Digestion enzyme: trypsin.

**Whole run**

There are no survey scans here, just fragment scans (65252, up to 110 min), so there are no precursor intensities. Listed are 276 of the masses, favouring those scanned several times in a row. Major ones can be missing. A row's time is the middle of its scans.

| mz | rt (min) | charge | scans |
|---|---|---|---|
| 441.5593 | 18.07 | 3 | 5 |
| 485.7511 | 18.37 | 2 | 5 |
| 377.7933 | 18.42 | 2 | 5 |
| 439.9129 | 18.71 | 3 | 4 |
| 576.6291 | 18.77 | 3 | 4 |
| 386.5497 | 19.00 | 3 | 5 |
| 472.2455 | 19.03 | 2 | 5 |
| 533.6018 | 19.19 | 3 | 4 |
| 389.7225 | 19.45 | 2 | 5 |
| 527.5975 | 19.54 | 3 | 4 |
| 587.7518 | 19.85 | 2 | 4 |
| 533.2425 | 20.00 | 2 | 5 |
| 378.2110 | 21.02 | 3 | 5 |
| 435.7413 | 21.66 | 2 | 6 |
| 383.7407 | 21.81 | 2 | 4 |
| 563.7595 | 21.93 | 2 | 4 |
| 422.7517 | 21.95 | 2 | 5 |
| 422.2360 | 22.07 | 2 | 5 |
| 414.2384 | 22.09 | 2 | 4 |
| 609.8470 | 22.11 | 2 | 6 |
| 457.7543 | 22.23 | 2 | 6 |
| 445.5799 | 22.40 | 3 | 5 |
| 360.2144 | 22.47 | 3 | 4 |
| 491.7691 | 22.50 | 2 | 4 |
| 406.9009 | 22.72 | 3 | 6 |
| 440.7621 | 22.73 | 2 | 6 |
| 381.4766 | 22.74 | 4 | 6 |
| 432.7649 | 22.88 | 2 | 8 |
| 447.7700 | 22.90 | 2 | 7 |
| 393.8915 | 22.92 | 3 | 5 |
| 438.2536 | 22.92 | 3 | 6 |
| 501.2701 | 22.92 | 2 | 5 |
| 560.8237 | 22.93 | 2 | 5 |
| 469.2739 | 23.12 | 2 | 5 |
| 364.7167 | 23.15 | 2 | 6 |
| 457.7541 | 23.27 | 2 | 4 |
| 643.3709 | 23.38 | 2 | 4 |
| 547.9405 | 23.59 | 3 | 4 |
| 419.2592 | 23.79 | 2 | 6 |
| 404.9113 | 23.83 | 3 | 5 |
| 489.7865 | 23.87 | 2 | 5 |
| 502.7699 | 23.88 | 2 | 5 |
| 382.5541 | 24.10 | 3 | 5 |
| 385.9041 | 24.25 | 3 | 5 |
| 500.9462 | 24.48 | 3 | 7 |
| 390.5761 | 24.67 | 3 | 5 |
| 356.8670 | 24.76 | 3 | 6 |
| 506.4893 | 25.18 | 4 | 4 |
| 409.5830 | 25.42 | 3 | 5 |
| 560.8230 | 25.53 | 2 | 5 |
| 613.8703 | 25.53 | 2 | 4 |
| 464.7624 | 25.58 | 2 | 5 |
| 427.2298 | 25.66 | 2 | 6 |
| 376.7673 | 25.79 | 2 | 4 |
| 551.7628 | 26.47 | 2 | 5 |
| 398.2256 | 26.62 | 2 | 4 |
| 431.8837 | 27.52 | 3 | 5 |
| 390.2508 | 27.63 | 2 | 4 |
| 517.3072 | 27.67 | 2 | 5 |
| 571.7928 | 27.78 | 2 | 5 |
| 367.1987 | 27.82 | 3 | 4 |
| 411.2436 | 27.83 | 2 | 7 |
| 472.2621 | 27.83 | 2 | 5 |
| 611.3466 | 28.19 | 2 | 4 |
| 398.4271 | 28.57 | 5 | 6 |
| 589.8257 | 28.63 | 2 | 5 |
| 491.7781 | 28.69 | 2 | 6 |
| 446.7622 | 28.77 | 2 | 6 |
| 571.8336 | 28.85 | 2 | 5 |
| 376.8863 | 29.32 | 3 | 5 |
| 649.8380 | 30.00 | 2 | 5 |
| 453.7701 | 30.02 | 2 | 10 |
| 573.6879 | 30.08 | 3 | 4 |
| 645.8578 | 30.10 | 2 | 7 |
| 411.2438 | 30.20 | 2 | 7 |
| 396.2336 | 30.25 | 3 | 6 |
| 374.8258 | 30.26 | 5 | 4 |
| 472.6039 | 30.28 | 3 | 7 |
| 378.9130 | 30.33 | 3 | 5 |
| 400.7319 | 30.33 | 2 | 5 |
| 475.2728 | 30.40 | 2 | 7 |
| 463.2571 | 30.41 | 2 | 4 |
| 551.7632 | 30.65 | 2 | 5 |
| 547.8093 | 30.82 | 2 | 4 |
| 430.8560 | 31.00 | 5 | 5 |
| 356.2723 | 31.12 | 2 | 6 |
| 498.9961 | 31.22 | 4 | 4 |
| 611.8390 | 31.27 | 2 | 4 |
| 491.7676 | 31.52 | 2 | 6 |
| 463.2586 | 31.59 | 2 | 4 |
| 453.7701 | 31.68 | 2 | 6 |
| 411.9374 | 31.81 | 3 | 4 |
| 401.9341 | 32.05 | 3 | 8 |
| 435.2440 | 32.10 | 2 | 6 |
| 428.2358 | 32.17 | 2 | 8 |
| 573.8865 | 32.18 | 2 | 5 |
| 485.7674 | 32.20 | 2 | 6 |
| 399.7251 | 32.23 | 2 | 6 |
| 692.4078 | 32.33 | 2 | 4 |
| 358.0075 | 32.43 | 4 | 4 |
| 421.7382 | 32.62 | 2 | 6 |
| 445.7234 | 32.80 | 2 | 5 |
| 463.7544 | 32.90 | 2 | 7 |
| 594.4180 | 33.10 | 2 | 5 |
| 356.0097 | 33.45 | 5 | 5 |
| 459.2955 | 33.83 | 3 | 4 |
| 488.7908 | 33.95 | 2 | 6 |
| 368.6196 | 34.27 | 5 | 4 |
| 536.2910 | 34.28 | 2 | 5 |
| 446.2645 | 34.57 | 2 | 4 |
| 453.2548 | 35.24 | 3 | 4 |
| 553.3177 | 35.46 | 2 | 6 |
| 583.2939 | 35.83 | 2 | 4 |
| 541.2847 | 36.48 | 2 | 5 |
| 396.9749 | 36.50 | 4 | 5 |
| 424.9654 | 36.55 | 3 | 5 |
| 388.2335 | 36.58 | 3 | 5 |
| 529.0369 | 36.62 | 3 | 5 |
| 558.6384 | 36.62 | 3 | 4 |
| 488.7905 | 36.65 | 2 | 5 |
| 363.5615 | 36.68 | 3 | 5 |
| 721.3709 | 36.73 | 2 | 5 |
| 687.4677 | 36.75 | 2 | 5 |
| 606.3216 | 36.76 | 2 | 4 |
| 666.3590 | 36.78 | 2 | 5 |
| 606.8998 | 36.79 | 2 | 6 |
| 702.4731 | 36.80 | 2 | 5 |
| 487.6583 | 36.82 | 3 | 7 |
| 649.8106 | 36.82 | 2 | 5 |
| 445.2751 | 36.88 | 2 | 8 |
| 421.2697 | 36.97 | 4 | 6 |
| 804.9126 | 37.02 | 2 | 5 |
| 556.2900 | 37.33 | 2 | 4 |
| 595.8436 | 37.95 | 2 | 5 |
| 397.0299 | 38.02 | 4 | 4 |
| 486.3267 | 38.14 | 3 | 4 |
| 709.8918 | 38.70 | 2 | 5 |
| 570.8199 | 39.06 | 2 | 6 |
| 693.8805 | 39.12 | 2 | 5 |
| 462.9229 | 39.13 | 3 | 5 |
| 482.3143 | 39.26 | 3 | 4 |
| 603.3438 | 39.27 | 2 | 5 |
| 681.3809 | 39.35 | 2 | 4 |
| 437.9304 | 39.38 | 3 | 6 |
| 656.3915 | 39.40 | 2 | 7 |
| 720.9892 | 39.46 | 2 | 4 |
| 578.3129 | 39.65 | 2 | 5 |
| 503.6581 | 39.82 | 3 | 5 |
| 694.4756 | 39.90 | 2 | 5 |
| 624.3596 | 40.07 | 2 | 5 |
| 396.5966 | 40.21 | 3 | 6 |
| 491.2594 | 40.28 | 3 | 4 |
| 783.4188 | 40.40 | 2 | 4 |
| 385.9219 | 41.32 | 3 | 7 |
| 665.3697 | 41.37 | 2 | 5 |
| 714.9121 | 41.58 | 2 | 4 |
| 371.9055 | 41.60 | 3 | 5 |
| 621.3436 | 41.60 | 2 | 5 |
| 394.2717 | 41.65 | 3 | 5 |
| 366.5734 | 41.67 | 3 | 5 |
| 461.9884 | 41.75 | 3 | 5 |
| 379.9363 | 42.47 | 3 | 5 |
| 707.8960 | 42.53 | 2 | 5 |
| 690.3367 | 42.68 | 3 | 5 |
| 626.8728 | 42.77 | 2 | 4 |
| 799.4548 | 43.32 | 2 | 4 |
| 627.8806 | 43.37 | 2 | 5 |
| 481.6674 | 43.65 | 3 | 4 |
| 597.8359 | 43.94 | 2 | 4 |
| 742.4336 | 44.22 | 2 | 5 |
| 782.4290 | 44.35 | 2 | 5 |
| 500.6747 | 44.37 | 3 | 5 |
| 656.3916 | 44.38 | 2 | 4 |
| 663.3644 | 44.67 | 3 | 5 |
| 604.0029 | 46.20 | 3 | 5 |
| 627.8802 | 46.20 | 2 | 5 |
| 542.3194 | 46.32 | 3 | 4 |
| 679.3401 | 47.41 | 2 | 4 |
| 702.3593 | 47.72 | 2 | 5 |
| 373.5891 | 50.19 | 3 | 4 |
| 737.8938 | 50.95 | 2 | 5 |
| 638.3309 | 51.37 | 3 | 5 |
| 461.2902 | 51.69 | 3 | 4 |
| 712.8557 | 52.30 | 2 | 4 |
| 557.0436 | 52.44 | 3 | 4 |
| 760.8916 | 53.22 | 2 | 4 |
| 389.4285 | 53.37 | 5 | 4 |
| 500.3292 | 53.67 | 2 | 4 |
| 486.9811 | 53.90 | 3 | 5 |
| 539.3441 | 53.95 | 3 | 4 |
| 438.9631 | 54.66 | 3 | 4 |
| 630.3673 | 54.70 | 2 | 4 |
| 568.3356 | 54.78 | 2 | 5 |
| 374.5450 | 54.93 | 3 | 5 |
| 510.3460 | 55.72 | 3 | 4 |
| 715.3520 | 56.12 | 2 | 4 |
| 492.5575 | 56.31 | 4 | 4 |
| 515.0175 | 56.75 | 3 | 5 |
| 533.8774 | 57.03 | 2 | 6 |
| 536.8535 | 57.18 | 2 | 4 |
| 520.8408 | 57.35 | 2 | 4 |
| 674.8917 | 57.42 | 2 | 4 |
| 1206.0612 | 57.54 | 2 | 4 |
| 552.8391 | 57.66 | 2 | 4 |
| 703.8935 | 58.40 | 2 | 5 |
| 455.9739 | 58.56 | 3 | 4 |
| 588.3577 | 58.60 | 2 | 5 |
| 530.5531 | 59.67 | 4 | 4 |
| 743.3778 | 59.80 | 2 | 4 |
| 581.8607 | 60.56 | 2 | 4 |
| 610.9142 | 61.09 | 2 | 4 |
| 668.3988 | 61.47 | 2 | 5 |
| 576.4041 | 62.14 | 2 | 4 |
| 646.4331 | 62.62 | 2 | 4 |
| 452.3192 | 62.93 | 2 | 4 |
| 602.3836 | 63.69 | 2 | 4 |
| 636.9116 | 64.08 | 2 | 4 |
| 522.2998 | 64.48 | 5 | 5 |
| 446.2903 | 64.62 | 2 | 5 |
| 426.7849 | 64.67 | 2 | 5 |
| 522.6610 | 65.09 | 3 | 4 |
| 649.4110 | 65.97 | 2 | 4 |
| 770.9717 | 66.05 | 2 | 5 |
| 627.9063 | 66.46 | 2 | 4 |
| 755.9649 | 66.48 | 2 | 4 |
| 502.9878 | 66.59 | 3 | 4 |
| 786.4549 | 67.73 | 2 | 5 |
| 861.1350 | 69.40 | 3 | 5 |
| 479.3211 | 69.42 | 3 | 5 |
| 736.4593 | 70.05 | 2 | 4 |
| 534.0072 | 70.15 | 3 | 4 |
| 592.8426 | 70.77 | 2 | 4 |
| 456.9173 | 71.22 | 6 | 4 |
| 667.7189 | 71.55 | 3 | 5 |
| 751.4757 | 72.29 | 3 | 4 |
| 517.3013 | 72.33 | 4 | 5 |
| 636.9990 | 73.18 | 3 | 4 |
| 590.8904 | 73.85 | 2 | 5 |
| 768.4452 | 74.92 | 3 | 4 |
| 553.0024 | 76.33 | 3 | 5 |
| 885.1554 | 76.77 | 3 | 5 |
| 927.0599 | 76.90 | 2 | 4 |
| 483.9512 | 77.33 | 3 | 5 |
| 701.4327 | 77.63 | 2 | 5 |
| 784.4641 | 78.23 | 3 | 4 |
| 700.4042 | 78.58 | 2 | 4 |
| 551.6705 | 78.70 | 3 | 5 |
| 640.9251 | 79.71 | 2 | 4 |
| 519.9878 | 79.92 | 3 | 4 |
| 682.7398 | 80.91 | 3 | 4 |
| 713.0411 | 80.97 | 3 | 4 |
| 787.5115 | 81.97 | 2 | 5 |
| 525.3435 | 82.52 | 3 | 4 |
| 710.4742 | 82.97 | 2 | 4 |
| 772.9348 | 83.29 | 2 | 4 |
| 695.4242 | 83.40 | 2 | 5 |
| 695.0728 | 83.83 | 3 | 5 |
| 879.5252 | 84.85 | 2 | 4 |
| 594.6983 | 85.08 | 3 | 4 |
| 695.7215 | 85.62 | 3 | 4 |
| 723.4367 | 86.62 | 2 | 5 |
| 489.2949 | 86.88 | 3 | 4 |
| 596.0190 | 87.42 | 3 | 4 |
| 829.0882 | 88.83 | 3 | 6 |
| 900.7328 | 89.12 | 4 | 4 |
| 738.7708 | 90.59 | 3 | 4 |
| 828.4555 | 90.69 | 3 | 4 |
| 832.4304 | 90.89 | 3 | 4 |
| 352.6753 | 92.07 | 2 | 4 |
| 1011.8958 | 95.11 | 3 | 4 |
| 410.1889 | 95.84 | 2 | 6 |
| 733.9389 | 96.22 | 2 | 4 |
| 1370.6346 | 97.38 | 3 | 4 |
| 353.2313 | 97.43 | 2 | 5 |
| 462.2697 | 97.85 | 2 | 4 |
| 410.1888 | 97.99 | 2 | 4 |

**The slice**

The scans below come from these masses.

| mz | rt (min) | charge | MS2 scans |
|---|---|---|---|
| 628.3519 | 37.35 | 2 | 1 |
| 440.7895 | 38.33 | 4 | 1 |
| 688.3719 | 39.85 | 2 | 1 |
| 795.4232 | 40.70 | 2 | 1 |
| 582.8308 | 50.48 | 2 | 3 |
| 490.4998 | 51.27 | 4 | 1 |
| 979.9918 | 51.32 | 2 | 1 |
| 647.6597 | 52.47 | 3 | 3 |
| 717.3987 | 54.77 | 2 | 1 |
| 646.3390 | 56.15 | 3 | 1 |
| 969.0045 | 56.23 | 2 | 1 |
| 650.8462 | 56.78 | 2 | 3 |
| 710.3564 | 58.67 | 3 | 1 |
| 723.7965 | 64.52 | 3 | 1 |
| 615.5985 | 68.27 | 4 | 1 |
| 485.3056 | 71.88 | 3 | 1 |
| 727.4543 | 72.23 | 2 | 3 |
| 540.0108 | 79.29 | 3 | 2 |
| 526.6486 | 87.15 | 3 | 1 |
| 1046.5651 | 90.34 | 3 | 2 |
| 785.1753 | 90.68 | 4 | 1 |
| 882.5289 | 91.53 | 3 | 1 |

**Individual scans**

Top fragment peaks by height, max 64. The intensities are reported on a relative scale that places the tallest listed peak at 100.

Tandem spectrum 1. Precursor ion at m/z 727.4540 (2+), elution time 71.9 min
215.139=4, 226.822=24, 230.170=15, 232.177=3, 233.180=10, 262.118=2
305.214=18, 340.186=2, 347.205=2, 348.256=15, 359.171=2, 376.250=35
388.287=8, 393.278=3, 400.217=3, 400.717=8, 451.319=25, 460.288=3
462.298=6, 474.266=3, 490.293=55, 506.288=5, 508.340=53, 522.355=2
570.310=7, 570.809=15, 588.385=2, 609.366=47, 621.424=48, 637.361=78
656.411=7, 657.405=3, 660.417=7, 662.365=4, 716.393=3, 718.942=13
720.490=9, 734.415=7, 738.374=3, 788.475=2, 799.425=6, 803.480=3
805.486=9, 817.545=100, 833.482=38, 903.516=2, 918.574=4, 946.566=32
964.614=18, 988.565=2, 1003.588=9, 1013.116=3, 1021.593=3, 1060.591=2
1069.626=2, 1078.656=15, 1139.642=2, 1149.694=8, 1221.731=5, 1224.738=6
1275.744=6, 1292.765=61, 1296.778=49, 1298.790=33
Peptide: (tmtpro)-ANFPVLGK(tmtpro)
Confidence: very high
Fragment annotation: 262.118 is int(NF), 305.214 is cleaved tag, 348.256 is a1+, 359.171 is int(NFP), 376.250 is b1+, 451.319 is y1+, 462.298 is a2+, 490.293 is b2+, 508.340 is y2+, 609.366 is a3+, 621.424 is y3+, 637.361 is b3+, 718.942 is parent-NH3++, 720.490 is y4+, 734.415 is b4+, 805.486 is a5+, 817.545 is y5+, 833.482 is b5+, 918.574 is a6+, 946.566 is b6+, 964.614 is y6+, 1003.588 is b7+, 1078.656 is y7+

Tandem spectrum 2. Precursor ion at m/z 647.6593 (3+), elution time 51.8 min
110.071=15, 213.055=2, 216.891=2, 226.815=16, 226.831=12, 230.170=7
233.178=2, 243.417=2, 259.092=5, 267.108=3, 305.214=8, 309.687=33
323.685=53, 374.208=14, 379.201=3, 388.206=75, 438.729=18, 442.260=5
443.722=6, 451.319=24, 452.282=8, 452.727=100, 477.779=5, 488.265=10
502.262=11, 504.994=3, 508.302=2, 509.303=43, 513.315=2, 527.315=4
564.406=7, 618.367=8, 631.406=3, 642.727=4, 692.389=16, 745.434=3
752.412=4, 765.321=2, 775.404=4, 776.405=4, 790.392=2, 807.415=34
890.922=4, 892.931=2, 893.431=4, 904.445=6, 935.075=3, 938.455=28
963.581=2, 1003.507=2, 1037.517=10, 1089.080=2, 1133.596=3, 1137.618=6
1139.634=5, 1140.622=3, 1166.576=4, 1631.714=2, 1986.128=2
Peptide: (tmtpro)-FGHEEVMDD(-h2o)GSK(tmtpro)
Confidence: low
Not ruled out: (tmtpro)-FGHEEVMDDGS(-h2o)K(tmtpro) (very low)
Fragment annotation (top candidate): 110.071 is imm. H, 259.092 is int(EE), 267.108 is int(HE), 305.214 is cleaved tag, 323.685 is b3++, 379.201 is b4-H2O++, 388.206 is b4++, 443.722 is b5-H2O++, 451.319 is y1+, 452.282 is b1+, 452.727 is b5++, 502.262 is b6++, 509.303 is b2+, 618.367 is a3+, 692.389 is y4+, 775.404 is b4+, 790.392 is y5-NH3+, 807.415 is y5+, 904.445 is b5+, 938.455 is y6+, 1003.507 is b6+, 1037.517 is y7+, 1166.576 is y8+

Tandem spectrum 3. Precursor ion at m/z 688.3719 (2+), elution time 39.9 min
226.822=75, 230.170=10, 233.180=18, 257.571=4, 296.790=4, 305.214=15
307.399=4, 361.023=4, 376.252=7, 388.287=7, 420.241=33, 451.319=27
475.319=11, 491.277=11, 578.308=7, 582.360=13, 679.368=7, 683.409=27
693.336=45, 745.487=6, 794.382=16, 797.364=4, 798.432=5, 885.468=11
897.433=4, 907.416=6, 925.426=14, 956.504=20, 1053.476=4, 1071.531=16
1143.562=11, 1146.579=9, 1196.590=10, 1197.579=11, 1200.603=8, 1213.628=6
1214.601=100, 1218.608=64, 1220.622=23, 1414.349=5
Peptide: (tmtpro)-DASDTMK(tmtpro)
Confidence: very high
Fragment annotation: 305.214 is cleaved tag, 420.241 is b1+, 451.319 is y1+, 491.277 is b2+, 578.308 is b3+, 582.360 is y2+, 679.368 is parent-H2O++, 683.409 is y3+, 693.336 is b4+, 794.382 is b5+, 798.432 is y4+, 885.468 is y5+, 897.433 is a6+, 907.416 is b6-H2O+, 925.426 is b6+, 956.504 is y6+

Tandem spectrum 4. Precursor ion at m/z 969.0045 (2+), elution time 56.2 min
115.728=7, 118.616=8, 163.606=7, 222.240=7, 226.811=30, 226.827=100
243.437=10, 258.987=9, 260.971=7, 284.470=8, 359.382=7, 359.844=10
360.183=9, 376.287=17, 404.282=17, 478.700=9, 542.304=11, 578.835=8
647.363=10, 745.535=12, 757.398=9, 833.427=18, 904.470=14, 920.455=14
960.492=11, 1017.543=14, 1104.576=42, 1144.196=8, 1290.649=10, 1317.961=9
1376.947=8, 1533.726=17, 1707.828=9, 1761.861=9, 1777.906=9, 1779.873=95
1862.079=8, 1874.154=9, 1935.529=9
Peptide: (tmtpro)-VNEADALYTNPAQAR
Confidence: very high
Fragment annotation: 376.287 is a1+, 404.282 is b1+, 542.304 is y5+, 647.363 is b3+, 757.398 is y7+, 833.427 is b5+, 904.470 is b6+, 920.455 is y8+, 960.492 is parent-NH3++, 1017.543 is b7+, 1104.576 is y10+, 1290.649 is y12+, 1533.726 is y14+

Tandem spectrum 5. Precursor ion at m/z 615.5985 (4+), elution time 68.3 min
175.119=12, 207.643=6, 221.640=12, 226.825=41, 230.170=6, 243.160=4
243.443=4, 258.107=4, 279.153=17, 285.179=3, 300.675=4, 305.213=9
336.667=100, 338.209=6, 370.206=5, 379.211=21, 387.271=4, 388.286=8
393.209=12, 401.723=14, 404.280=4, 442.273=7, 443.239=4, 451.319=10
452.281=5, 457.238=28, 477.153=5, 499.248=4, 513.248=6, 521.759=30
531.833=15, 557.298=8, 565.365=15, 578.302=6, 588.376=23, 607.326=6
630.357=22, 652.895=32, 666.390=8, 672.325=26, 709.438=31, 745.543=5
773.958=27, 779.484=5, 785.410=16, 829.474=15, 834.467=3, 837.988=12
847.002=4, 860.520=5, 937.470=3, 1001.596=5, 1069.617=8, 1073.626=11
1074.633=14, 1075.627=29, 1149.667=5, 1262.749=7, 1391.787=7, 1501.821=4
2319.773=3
Peptide: (tmtpro)-HDDLQELELK(tmtpro)GGEVIR
Confidence: very high
Fragment annotation: 175.119 is y1+, 221.640 is b1++, 258.107 is int(QE), 279.153 is b2++, 305.213 is cleaved tag, 336.667 is b3++, 387.271 is y3+, 393.209 is b4++, 442.273 is b1+, 457.238 is b5++, 513.248 is b6-NH3++, 521.759 is b6++, 531.833 is y7++, 557.298 is b2+, 578.302 is b7++, 588.376 is y8++, 630.357 is y6+, 652.895 is y9++, 672.325 is b3+, 709.438 is y10++, 773.958 is y11++, 785.410 is b4+, 829.474 is y12-NH3++, 837.988 is y12++

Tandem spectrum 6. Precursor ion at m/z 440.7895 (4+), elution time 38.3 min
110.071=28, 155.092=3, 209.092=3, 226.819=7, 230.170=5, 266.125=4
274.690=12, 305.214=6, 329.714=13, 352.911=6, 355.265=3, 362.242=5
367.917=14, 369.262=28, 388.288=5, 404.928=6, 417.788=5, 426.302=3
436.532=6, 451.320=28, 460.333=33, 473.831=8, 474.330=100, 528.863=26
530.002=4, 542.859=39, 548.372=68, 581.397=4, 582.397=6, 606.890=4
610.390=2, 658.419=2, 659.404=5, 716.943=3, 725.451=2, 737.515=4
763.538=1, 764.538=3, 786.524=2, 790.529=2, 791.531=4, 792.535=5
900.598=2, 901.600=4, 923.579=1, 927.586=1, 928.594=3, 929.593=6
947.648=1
Peptide: (tmtpro)-K(tmtpro)PLHQPK(tmtpro)
Confidence: very high
Fragment annotation: 110.071 is imm. H, 266.125 is int(HQ), 274.690 is y2++, 305.214 is cleaved tag, 362.242 is b4+++, 369.262 is b1++, 404.928 is b5+++, 417.788 is b2++, 436.532 is parent-NH3++++, 451.320 is y1+, 474.330 is b3++, 542.859 is b4++, 548.372 is y2+, 606.890 is b5++, 658.419 is y3-H2O+, 659.404 is y3-NH3+, 737.515 is b1+, 947.648 is b3+

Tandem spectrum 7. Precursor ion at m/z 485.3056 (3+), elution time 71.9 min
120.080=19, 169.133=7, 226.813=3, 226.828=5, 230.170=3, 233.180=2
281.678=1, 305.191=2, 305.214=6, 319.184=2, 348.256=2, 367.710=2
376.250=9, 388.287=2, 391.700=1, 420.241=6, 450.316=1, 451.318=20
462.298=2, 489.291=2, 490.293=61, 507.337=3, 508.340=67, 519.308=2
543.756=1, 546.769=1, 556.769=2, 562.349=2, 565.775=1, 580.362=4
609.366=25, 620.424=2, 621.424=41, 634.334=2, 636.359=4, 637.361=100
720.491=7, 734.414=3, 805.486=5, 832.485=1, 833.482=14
Same neutral mass as scan 1, in a different charge state and at about the same time. Shared peaks include that scan's b2+, b3+, b4+, b5+, y1+, y2+, y3+ and y4+.
Peptide: (tmtpro)-ANFPVLGK(tmtpro)
Confidence: very high
Fragment annotation: 120.080 is imm. F, 305.214 is cleaved tag, 348.256 is a1+, 376.250 is b1+, 451.318 is y1+, 462.298 is a2+, 490.293 is b2+, 508.340 is y2+, 609.366 is a3+, 621.424 is y3+, 637.361 is b3+, 720.491 is y4+, 734.414 is b4+, 805.486 is a5+, 833.482 is b5+

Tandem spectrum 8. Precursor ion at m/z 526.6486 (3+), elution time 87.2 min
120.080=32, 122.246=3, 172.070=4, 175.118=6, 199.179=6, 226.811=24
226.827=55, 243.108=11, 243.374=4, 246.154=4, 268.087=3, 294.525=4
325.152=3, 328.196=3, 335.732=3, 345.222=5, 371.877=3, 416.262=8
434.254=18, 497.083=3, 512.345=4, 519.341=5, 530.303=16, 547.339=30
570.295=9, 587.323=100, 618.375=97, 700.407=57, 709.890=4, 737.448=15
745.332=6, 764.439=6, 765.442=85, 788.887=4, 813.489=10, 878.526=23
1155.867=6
Peptide: (tmtpro)-EIAFLIGNAVAR
Confidence: very high
Fragment annotation: 120.080 is imm. F, 172.070 is int(GN), 175.118 is y1+, 243.108 is int(GNA), 246.154 is y2+, 328.196 is y3-NH3+, 345.222 is y3+, 416.262 is y4+, 434.254 is b1+, 519.341 is a2+, 530.303 is y5+, 547.339 is b2+, 570.295 is y6-NH3+, 587.323 is y6+, 618.375 is b3+, 700.407 is y7+, 737.448 is a4+, 765.442 is b4+, 813.489 is y8+, 878.526 is b5+

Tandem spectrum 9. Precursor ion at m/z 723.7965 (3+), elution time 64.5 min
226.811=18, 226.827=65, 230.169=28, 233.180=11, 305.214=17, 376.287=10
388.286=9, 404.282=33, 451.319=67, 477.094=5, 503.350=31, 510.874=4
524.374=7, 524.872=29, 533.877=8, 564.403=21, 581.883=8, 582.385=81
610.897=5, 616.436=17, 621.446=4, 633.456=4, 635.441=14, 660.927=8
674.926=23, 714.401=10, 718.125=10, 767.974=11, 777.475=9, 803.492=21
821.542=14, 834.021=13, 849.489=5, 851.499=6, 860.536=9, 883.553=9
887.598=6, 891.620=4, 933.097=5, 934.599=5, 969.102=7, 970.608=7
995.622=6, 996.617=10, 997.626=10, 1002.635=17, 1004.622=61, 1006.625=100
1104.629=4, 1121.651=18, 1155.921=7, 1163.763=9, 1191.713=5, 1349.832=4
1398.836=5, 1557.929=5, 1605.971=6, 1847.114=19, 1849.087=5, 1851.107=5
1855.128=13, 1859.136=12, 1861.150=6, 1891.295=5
Peptide: (tmtpro)-VVLK(tmtpro)N(deam)GQVSAIK(tmtpro)
Confidence: very high
Fragment annotation: 305.214 is cleaved tag, 376.287 is a1+, 404.282 is b1+, 451.319 is y1+, 503.350 is b2+, 524.872 is b4++, 564.403 is y2+, 582.385 is b5++, 610.897 is b6++, 616.436 is b3+, 635.441 is y3+, 674.926 is b7++, 718.125 is parent-NH3+++, 767.974 is b9++, 777.475 is y9++, 803.492 is b10++, 821.542 is y5+, 834.021 is y10++, 883.553 is y11++, 1006.625 is y7+, 1104.629 is y8-NH3+, 1121.651 is y8+, 1163.763 is b5+, 1605.971 is b10+

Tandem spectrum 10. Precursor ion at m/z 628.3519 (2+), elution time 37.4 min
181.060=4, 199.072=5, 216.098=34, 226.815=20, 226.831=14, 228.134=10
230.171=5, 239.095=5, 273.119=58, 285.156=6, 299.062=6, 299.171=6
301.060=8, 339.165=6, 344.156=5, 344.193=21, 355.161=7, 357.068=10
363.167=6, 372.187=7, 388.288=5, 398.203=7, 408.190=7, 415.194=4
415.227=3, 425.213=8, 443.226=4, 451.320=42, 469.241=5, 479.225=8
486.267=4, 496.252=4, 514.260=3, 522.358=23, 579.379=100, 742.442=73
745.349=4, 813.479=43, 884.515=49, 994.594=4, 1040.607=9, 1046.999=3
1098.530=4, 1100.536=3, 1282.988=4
Peptide: SQGVAAYGAK(tmtpro)
Confidence: very high
Fragment annotation: 199.072 is b2-NH3+, 216.098 is b2+, 228.134 is int(GVA), 273.119 is b3+, 285.156 is int(QGV), 299.171 is int(GVAA), 344.193 is a4+, 355.161 is b4-NH3+, 363.167 is int(AAYG), 372.187 is b4+, 415.227 is a5+, 425.213 is b5-H2O+, 443.226 is b5+, 451.320 is y1+, 486.267 is a6+, 496.252 is b6-H2O+, 514.260 is b6+, 522.358 is y2+, 579.379 is y3+, 742.442 is y4+, 813.479 is y5+, 884.515 is y6+, 1040.607 is y8+

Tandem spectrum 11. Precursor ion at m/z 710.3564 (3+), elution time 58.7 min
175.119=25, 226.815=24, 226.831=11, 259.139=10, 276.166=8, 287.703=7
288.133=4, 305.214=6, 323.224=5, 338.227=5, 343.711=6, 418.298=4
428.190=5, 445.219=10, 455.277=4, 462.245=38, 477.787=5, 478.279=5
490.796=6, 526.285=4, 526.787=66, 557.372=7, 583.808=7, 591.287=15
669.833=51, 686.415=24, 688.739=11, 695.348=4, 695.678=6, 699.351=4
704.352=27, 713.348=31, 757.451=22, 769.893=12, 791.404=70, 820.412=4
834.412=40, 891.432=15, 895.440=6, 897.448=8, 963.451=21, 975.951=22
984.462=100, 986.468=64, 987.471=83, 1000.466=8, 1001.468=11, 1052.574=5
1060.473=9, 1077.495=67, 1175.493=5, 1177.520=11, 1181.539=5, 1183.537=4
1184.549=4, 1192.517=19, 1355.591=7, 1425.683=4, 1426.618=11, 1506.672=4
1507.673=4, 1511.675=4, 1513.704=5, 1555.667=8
Peptide: (tmtpro)-LREAYDNGDSIEWTR
Confidence: very high
Fragment annotation: 175.119 is y1+, 259.139 is y2-NH3+, 276.166 is y2+, 287.703 is b2++, 288.133 is int(WT), 305.214 is cleaved tag, 343.711 is b3-NH3++, 418.298 is b1+, 445.219 is y3-NH3+, 462.245 is y3+, 526.787 is b6++, 557.372 is b2-NH3+, 583.808 is b7++, 591.287 is y4+, 669.833 is b9++, 686.415 is b3-NH3+, 704.352 is parent-H2O+++, 713.348 is b10++, 757.451 is b4-NH3+, 769.893 is b11++, 791.404 is y6+, 834.412 is b12++, 963.451 is y8+, 1052.574 is b6+, 1060.473 is y9-NH3+, 1077.495 is y9+, 1175.493 is y10-NH3+, 1192.517 is y10+, 1355.591 is y11+, 1425.683 is b10+, 1426.618 is y12+, 1555.667 is y13+

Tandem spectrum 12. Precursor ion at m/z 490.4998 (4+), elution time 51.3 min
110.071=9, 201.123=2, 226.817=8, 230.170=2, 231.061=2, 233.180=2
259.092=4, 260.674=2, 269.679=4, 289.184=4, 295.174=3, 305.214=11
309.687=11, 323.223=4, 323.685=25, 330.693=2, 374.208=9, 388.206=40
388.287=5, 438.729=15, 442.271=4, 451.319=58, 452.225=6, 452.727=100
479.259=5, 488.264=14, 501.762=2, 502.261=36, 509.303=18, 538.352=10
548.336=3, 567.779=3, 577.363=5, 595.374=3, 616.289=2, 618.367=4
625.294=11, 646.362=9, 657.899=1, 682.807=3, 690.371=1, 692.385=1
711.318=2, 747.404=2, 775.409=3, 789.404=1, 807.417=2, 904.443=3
Peptide: (tmtpro)-FGHEEVMDDGSK(tmtpro)
Confidence: very high
Fragment annotation: 110.071 is imm. H, 231.061 is int(DD), 259.092 is int(EE), 260.674 is y2-H2O++, 269.679 is y2++, 289.184 is y3-H2O++, 305.214 is cleaved tag, 323.685 is b3++, 388.206 is b4++, 451.319 is y1+, 452.727 is b5++, 502.261 is b6++, 509.303 is b2+, 538.352 is y2+, 567.779 is b7++, 577.363 is y3-H2O+, 595.374 is y3+, 616.289 is b8-H2O++, 618.367 is a3+, 625.294 is b8++, 646.362 is b3+, 682.807 is b9++, 692.385 is y4-H2O+, 711.318 is b10++, 775.409 is b4+, 807.417 is y5-H2O+, 904.443 is b5+

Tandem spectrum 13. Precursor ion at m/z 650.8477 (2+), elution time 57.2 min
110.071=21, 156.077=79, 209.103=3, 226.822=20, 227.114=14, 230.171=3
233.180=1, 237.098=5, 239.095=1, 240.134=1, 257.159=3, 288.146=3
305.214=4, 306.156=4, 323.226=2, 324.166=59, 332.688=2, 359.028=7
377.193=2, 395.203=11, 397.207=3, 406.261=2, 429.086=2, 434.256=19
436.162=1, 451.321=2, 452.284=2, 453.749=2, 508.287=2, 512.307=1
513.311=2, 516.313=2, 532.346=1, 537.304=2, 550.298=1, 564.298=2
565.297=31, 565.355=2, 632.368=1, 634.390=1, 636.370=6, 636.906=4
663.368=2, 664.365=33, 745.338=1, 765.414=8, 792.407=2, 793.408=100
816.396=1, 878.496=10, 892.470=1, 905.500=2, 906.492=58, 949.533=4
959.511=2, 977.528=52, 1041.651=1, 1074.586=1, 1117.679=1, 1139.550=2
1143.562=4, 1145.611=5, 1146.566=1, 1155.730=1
Peptide: (tmtpro)-EMVELAPAH
Confidence: very high
Fragment annotation: 110.071 is imm. H, 156.077 is y1+, 209.103 is y2-H2O+, 227.114 is y2+, 240.134 is int(APA), 305.214 is cleaved tag, 306.156 is y3-H2O+, 324.166 is y3+, 377.193 is y4-H2O+, 395.203 is y4+, 406.261 is a1+, 434.256 is b1+, 508.287 is y5+, 537.304 is a2+, 565.297 is b2+, 636.370 is a3+, 664.365 is b3+, 765.414 is a4+, 793.408 is b4+, 878.496 is a5+, 906.492 is b5+, 949.533 is a6+, 959.511 is b6-H2O+, 977.528 is b6+, 1074.586 is b7+, 1145.611 is b8+

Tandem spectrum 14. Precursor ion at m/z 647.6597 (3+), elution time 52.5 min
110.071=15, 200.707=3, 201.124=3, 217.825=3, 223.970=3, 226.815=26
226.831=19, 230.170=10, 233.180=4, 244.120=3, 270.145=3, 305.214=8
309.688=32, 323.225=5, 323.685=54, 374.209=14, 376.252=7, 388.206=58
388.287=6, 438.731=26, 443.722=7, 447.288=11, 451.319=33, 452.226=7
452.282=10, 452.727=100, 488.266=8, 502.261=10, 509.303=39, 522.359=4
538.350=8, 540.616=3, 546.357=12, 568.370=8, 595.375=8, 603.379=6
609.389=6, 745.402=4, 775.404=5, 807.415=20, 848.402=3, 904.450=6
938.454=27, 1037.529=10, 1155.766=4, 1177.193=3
Peptide: (tmtpro)-FGHEEVMD(-h2o)DGSK(tmtpro)
Confidence: low
Not ruled out: (tmtpro)-FGHEEVMDD(-h2o)GSK(tmtpro) (low)
Fragment annotation (top candidate): 110.071 is imm. H, 305.214 is cleaved tag, 323.685 is b3++, 388.206 is b4++, 443.722 is b5-H2O++, 451.319 is y1+, 452.282 is b1+, 452.727 is b5++, 502.261 is b6++, 509.303 is b2+, 538.350 is y2+, 595.375 is y3+, 775.404 is b4+, 807.415 is y5+, 904.450 is b5+, 938.454 is y6+, 1037.529 is y7+

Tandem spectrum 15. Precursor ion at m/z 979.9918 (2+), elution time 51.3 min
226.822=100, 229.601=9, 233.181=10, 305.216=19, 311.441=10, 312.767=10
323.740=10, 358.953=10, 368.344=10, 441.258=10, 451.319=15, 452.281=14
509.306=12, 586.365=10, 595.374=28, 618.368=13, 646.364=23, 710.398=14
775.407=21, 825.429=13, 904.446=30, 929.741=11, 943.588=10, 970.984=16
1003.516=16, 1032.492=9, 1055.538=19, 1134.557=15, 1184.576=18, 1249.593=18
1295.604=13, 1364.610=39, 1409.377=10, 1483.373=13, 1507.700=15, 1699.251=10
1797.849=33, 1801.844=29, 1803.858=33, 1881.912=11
The same neutral mass as scan 12, at another charge and at about the same time. Recurring here: scan 12's b2+, b3+, b4+, b5+, y1+ and y3+.
Peptide: (tmtpro)-FGHEEVMDDGSK(tmtpro)
Confidence: very high
Fragment annotation: 305.216 is cleaved tag, 451.319 is y1+, 452.281 is b1+, 509.306 is b2+, 595.374 is y3+, 618.368 is a3+, 646.364 is b3+, 710.398 is y4+, 775.407 is b4+, 825.429 is y5+, 904.446 is b5+, 970.984 is parent-H2O++, 1003.516 is b6+, 1055.538 is y7+, 1134.557 is b7+, 1184.576 is y8+, 1249.593 is b8+, 1295.604 is y9-H2O+, 1364.610 is b9+, 1507.700 is y11+

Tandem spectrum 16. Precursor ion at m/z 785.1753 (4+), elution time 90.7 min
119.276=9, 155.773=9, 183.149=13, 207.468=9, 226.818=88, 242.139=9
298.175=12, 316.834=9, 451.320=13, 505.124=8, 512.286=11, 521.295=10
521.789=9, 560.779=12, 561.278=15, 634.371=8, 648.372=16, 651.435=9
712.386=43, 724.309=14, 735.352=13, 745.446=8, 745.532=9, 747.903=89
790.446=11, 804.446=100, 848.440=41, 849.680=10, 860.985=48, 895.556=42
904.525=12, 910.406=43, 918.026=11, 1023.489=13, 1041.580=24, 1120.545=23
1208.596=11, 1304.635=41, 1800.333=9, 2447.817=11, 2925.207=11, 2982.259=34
Peptide: (tmtpro)-VQQMIHPGVEALLLPSPISVEMSAMR
Confidence: high
Fragment annotation: 298.175 is int(LPS), 512.286 is b6-H2O++, 521.295 is b6++, 560.779 is y10++, 561.278 is y10++ isotope, 712.386 is b10++, 724.309 is y6+, 747.903 is b11++, 804.446 is b12++, 860.985 is b13++, 904.525 is b5+, 910.406 is y8+, 1023.489 is y9+, 1041.580 is b6+, 1120.545 is y10+, 1304.635 is y12+

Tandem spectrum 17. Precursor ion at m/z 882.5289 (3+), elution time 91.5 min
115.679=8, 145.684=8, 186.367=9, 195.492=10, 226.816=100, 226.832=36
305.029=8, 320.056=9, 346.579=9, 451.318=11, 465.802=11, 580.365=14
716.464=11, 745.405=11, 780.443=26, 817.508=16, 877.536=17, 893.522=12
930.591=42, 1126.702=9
Peptide: (tmtpro)-QLGLTLPVIGVTANALAEEK(tmtpro)
Confidence: high
Fragment annotation: 451.318 is y1+, 580.365 is y2+, 716.464 is b4+, 780.443 is y4+, 817.508 is b5+, 893.522 is y5+, 930.591 is b6+, 1126.702 is b8+

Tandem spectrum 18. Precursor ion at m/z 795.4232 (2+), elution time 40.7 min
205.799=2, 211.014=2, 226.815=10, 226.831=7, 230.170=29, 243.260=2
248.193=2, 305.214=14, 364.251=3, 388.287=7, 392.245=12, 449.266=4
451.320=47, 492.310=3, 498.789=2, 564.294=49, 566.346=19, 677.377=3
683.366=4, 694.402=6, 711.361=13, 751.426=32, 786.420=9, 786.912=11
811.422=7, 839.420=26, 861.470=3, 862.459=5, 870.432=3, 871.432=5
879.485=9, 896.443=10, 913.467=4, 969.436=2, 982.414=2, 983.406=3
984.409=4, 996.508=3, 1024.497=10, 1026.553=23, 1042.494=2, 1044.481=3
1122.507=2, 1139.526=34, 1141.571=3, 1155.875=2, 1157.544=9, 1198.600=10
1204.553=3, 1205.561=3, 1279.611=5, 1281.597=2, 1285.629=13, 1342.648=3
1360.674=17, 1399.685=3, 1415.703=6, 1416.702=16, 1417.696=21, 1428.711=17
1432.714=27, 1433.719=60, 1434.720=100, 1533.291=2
Peptide: (tmtpro)-SGDFQGQDK(tmtpro)
Confidence: very high
Fragment annotation: 305.214 is cleaved tag, 364.251 is a1+, 392.245 is b1+, 449.266 is b2+, 451.320 is y1+, 564.294 is b3+, 566.346 is y2+, 677.377 is y3-NH3+, 683.366 is a4+, 694.402 is y3+, 711.361 is b4+, 751.426 is y4+, 786.420 is parent-H2O++, 786.912 is parent-NH3++, 811.422 is a5+, 839.420 is b5+, 861.470 is y5-H2O+, 862.459 is y5-NH3+, 879.485 is y5+, 896.443 is b6+, 996.508 is a7+, 1024.497 is b7+, 1026.553 is y6+, 1122.507 is b8-NH3+, 1139.526 is b8+, 1141.571 is y7+, 1198.600 is y8+

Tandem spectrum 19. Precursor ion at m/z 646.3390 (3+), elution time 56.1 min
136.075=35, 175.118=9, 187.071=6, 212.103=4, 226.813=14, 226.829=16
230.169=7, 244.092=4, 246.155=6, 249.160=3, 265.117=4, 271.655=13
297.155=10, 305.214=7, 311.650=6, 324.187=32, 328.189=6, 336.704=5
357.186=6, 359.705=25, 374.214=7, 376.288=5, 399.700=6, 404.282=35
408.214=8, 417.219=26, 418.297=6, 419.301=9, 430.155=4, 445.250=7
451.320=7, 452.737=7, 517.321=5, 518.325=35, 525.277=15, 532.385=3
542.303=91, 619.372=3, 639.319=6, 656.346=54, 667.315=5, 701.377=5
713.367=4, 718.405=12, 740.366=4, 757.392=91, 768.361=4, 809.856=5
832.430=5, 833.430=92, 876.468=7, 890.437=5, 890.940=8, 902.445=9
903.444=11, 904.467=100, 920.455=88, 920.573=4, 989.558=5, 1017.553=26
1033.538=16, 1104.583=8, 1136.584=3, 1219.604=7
Same neutral mass as scan 4, in a different charge state and at about the same time. Recurring here: that scan's b1+, b5+, b6+, b7+, y5+, y7+, y8+ and y10+.
Peptide: (tmtpro)-VNEADALYTNPAQAR
Confidence: very high
Fragment annotation: 136.075 is imm. Y, 175.118 is y1+, 187.071 is int(AD), 212.103 is int(NP), 244.092 is int(NE), 246.155 is y2+, 265.117 is int(YT), 271.655 is y5++, 297.155 is int(PAQ), 305.214 is cleaved tag, 357.186 is y3-NH3+, 374.214 is y3+, 376.288 is a1+, 404.282 is b1+, 430.155 is int(NEAD), 445.250 is y4+, 518.325 is b2+, 525.277 is y5-NH3+, 542.303 is y5+, 619.372 is a3+, 639.319 is y6-NH3+, 656.346 is y6+, 701.377 is b4-NH3+, 718.405 is b4+, 740.366 is y7-NH3+, 757.392 is y7+, 833.430 is b5+, 876.468 is a6+, 902.445 is y8-H2O+, 904.467 is b6+, 920.455 is y8+, 989.558 is a7+, 1017.553 is b7+, 1033.538 is y9+, 1104.583 is y10+, 1219.604 is y11+

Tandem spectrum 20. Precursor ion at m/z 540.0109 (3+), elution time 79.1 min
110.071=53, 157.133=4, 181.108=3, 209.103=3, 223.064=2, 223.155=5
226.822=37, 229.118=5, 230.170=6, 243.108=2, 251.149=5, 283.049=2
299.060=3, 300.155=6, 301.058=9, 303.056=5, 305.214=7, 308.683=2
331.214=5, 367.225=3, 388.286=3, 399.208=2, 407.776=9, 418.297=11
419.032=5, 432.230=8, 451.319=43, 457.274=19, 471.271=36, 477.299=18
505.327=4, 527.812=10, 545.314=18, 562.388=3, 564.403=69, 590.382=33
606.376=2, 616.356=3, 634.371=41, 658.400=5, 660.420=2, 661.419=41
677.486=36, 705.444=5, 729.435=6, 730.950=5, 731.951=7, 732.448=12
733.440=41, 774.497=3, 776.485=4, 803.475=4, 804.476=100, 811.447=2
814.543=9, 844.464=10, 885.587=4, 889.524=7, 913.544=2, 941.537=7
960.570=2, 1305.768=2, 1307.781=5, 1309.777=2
Peptide: (tmtpro)-LSEVAHLLK(tmtpro)
Confidence: very high
Fragment annotation: 110.071 is imm. H, 181.108 is int(AH-CO), 209.103 is int(AH), 223.155 is int(HL-CO), 229.118 is int(EV), 251.149 is int(HL), 300.155 is int(EVA), 305.214 is cleaved tag, 407.776 is y4++, 418.297 is b1+, 451.319 is y1+, 471.271 is b6++, 505.327 is b2+, 527.812 is b7++, 564.403 is y2+, 606.376 is a3+, 616.356 is b3-H2O+, 634.371 is b3+, 677.486 is y3+, 705.444 is a4+, 733.440 is b4+, 776.485 is a5+, 804.476 is b5+, 814.543 is y4+, 885.587 is y5+, 913.544 is a6+, 941.537 is b6+

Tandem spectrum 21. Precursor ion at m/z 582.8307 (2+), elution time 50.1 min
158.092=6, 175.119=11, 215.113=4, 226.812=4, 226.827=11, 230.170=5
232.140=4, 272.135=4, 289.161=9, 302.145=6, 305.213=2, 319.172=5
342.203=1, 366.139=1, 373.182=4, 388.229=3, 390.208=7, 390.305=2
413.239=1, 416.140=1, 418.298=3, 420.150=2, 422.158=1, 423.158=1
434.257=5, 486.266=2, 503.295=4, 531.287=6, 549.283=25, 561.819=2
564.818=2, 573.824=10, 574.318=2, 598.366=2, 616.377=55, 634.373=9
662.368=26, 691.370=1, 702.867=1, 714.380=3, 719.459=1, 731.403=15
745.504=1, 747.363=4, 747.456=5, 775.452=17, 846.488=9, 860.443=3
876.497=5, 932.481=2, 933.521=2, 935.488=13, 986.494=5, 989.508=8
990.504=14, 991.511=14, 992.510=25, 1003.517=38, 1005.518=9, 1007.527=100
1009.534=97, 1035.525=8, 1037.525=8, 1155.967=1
Peptide: (tmtpro)-EDLLASGR
Confidence: very high
Fragment annotation: 158.092 is y1-NH3+, 175.119 is y1+, 215.113 is y2-NH3+, 232.140 is y2+, 302.145 is y3-NH3+, 305.213 is cleaved tag, 319.172 is y3+, 342.203 is int(DLL), 373.182 is y4-NH3+, 390.208 is y4+, 413.239 is int(DLLA), 434.257 is b1+, 486.266 is y5-NH3+, 503.295 is y5+, 549.283 is b2+, 573.824 is parent-H2O++, 574.318 is parent-NH3++, 598.366 is y6-H2O+, 616.377 is y6+, 634.373 is a3+, 662.368 is b3+, 714.380 is y7-NH3+, 731.403 is y7+, 747.456 is a4+, 775.452 is b4+, 846.488 is b5+, 933.521 is b6+

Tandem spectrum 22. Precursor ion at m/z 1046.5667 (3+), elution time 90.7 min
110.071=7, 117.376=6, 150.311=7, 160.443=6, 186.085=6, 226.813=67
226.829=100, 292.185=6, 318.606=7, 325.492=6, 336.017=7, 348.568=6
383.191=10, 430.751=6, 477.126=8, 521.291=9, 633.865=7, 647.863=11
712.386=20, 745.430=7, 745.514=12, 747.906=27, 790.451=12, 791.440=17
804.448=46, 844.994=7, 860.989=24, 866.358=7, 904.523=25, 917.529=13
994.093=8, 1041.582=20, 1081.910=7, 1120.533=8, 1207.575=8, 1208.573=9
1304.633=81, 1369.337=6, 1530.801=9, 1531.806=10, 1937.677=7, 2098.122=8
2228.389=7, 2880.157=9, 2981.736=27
The same neutral mass as scan 16, at another charge and at about the same time. Shared peaks include scan 16's b5+, b6+, b6++, b10++, b11++, b12++, b13++ and y12+.
Peptide: (tmtpro)-VQQMIHPGVEALLLPSPISVEMSAMR
Confidence: high
Fragment annotation: 110.071 is imm. H, 383.191 is int(PGVE), 521.291 is b6++, 647.863 is b9++, 712.386 is b10++, 747.906 is b11++, 791.440 is b4+, 804.448 is b12++, 860.989 is b13++, 904.523 is b5+, 917.529 is b14++, 1041.582 is b6+, 1207.575 is y11+, 1208.573 is y11+ isotope, 1304.633 is y12+, 1530.801 is y14+, 1531.806 is y14+ isotope

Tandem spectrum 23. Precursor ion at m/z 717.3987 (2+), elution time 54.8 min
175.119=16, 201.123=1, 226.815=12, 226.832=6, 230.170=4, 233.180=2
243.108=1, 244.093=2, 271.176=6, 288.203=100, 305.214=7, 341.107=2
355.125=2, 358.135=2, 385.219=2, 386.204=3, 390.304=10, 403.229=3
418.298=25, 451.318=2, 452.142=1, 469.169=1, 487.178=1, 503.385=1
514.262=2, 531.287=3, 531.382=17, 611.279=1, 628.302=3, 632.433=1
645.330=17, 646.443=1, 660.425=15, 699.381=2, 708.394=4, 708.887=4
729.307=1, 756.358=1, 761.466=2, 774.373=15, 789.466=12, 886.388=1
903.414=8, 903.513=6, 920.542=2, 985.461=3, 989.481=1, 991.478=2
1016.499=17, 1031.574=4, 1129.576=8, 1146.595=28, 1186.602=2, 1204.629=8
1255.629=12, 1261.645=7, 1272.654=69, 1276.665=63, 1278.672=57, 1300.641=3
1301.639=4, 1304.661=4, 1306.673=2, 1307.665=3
Peptide: (tmtpro)-LIEENQDLR
Confidence: very high
Fragment annotation: 175.119 is y1+, 243.108 is int(NQ), 244.093 is int(EN), 271.176 is y2-NH3+, 288.203 is y2+, 305.214 is cleaved tag, 358.135 is int(NQD), 385.219 is y3-H2O+, 386.204 is y3-NH3+, 390.304 is a1+, 403.229 is y3+, 418.298 is b1+, 487.178 is int(ENQD), 503.385 is a2+, 514.262 is y4-NH3+, 531.287 is y4+, 531.382 is b2+, 628.302 is y5-NH3+, 632.433 is a3+, 645.330 is y5+, 660.425 is b3+, 708.394 is parent-H2O++, 708.887 is parent-NH3++, 756.358 is y6-H2O+, 761.466 is a4+, 774.373 is y6+, 789.466 is b4+, 886.388 is y7-NH3+, 903.414 is y7+, 903.513 is b5+, 1016.499 is y8+, 1031.574 is b6+, 1129.576 is b7-NH3+, 1146.595 is b7+

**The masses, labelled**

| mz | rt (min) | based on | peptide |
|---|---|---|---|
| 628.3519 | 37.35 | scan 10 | SQGVAAYGAK(tmtpro) |
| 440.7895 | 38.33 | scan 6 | (tmtpro)-K(tmtpro)PLHQPK(tmtpro) |
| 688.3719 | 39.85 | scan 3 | (tmtpro)-DASDTMK(tmtpro) |
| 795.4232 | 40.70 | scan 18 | (tmtpro)-SGDFQGQDK(tmtpro) |
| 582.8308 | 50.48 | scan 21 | (tmtpro)-EDLLASGR |
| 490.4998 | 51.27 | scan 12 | (tmtpro)-FGHEEVMDDGSK(tmtpro) |
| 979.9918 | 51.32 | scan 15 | (tmtpro)-FGHEEVMDDGSK(tmtpro) |
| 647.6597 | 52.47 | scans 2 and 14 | (tmtpro)-FGHEEVMDD(-h2o)GSK(tmtpro) (site uncertain) |
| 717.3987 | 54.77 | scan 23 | (tmtpro)-LIEENQDLR |
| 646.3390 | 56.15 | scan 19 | (tmtpro)-VNEADALYTNPAQAR |
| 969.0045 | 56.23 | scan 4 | (tmtpro)-VNEADALYTNPAQAR |
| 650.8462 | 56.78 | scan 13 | (tmtpro)-EMVELAPAH |
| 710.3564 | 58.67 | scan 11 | (tmtpro)-LREAYDNGDSIEWTR |
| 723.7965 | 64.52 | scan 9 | (tmtpro)-VVLK(tmtpro)N(deam)GQVSAIK(tmtpro) |
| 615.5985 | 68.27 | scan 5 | (tmtpro)-HDDLQELELK(tmtpro)GGEVIR |
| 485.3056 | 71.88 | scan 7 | (tmtpro)-ANFPVLGK(tmtpro) |
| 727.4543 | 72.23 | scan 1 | (tmtpro)-ANFPVLGK(tmtpro) |
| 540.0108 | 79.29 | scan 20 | (tmtpro)-LSEVAHLLK(tmtpro) |
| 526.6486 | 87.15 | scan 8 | (tmtpro)-EIAFLIGNAVAR |
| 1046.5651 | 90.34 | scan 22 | (tmtpro)-VQQMIHPGVEALLLPSPISVEMSAMR |
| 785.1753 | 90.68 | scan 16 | (tmtpro)-VQQMIHPGVEALLLPSPISVEMSAMR |
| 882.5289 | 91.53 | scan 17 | (tmtpro)-QLGLTLPVIGVTANALAEEK(tmtpro) |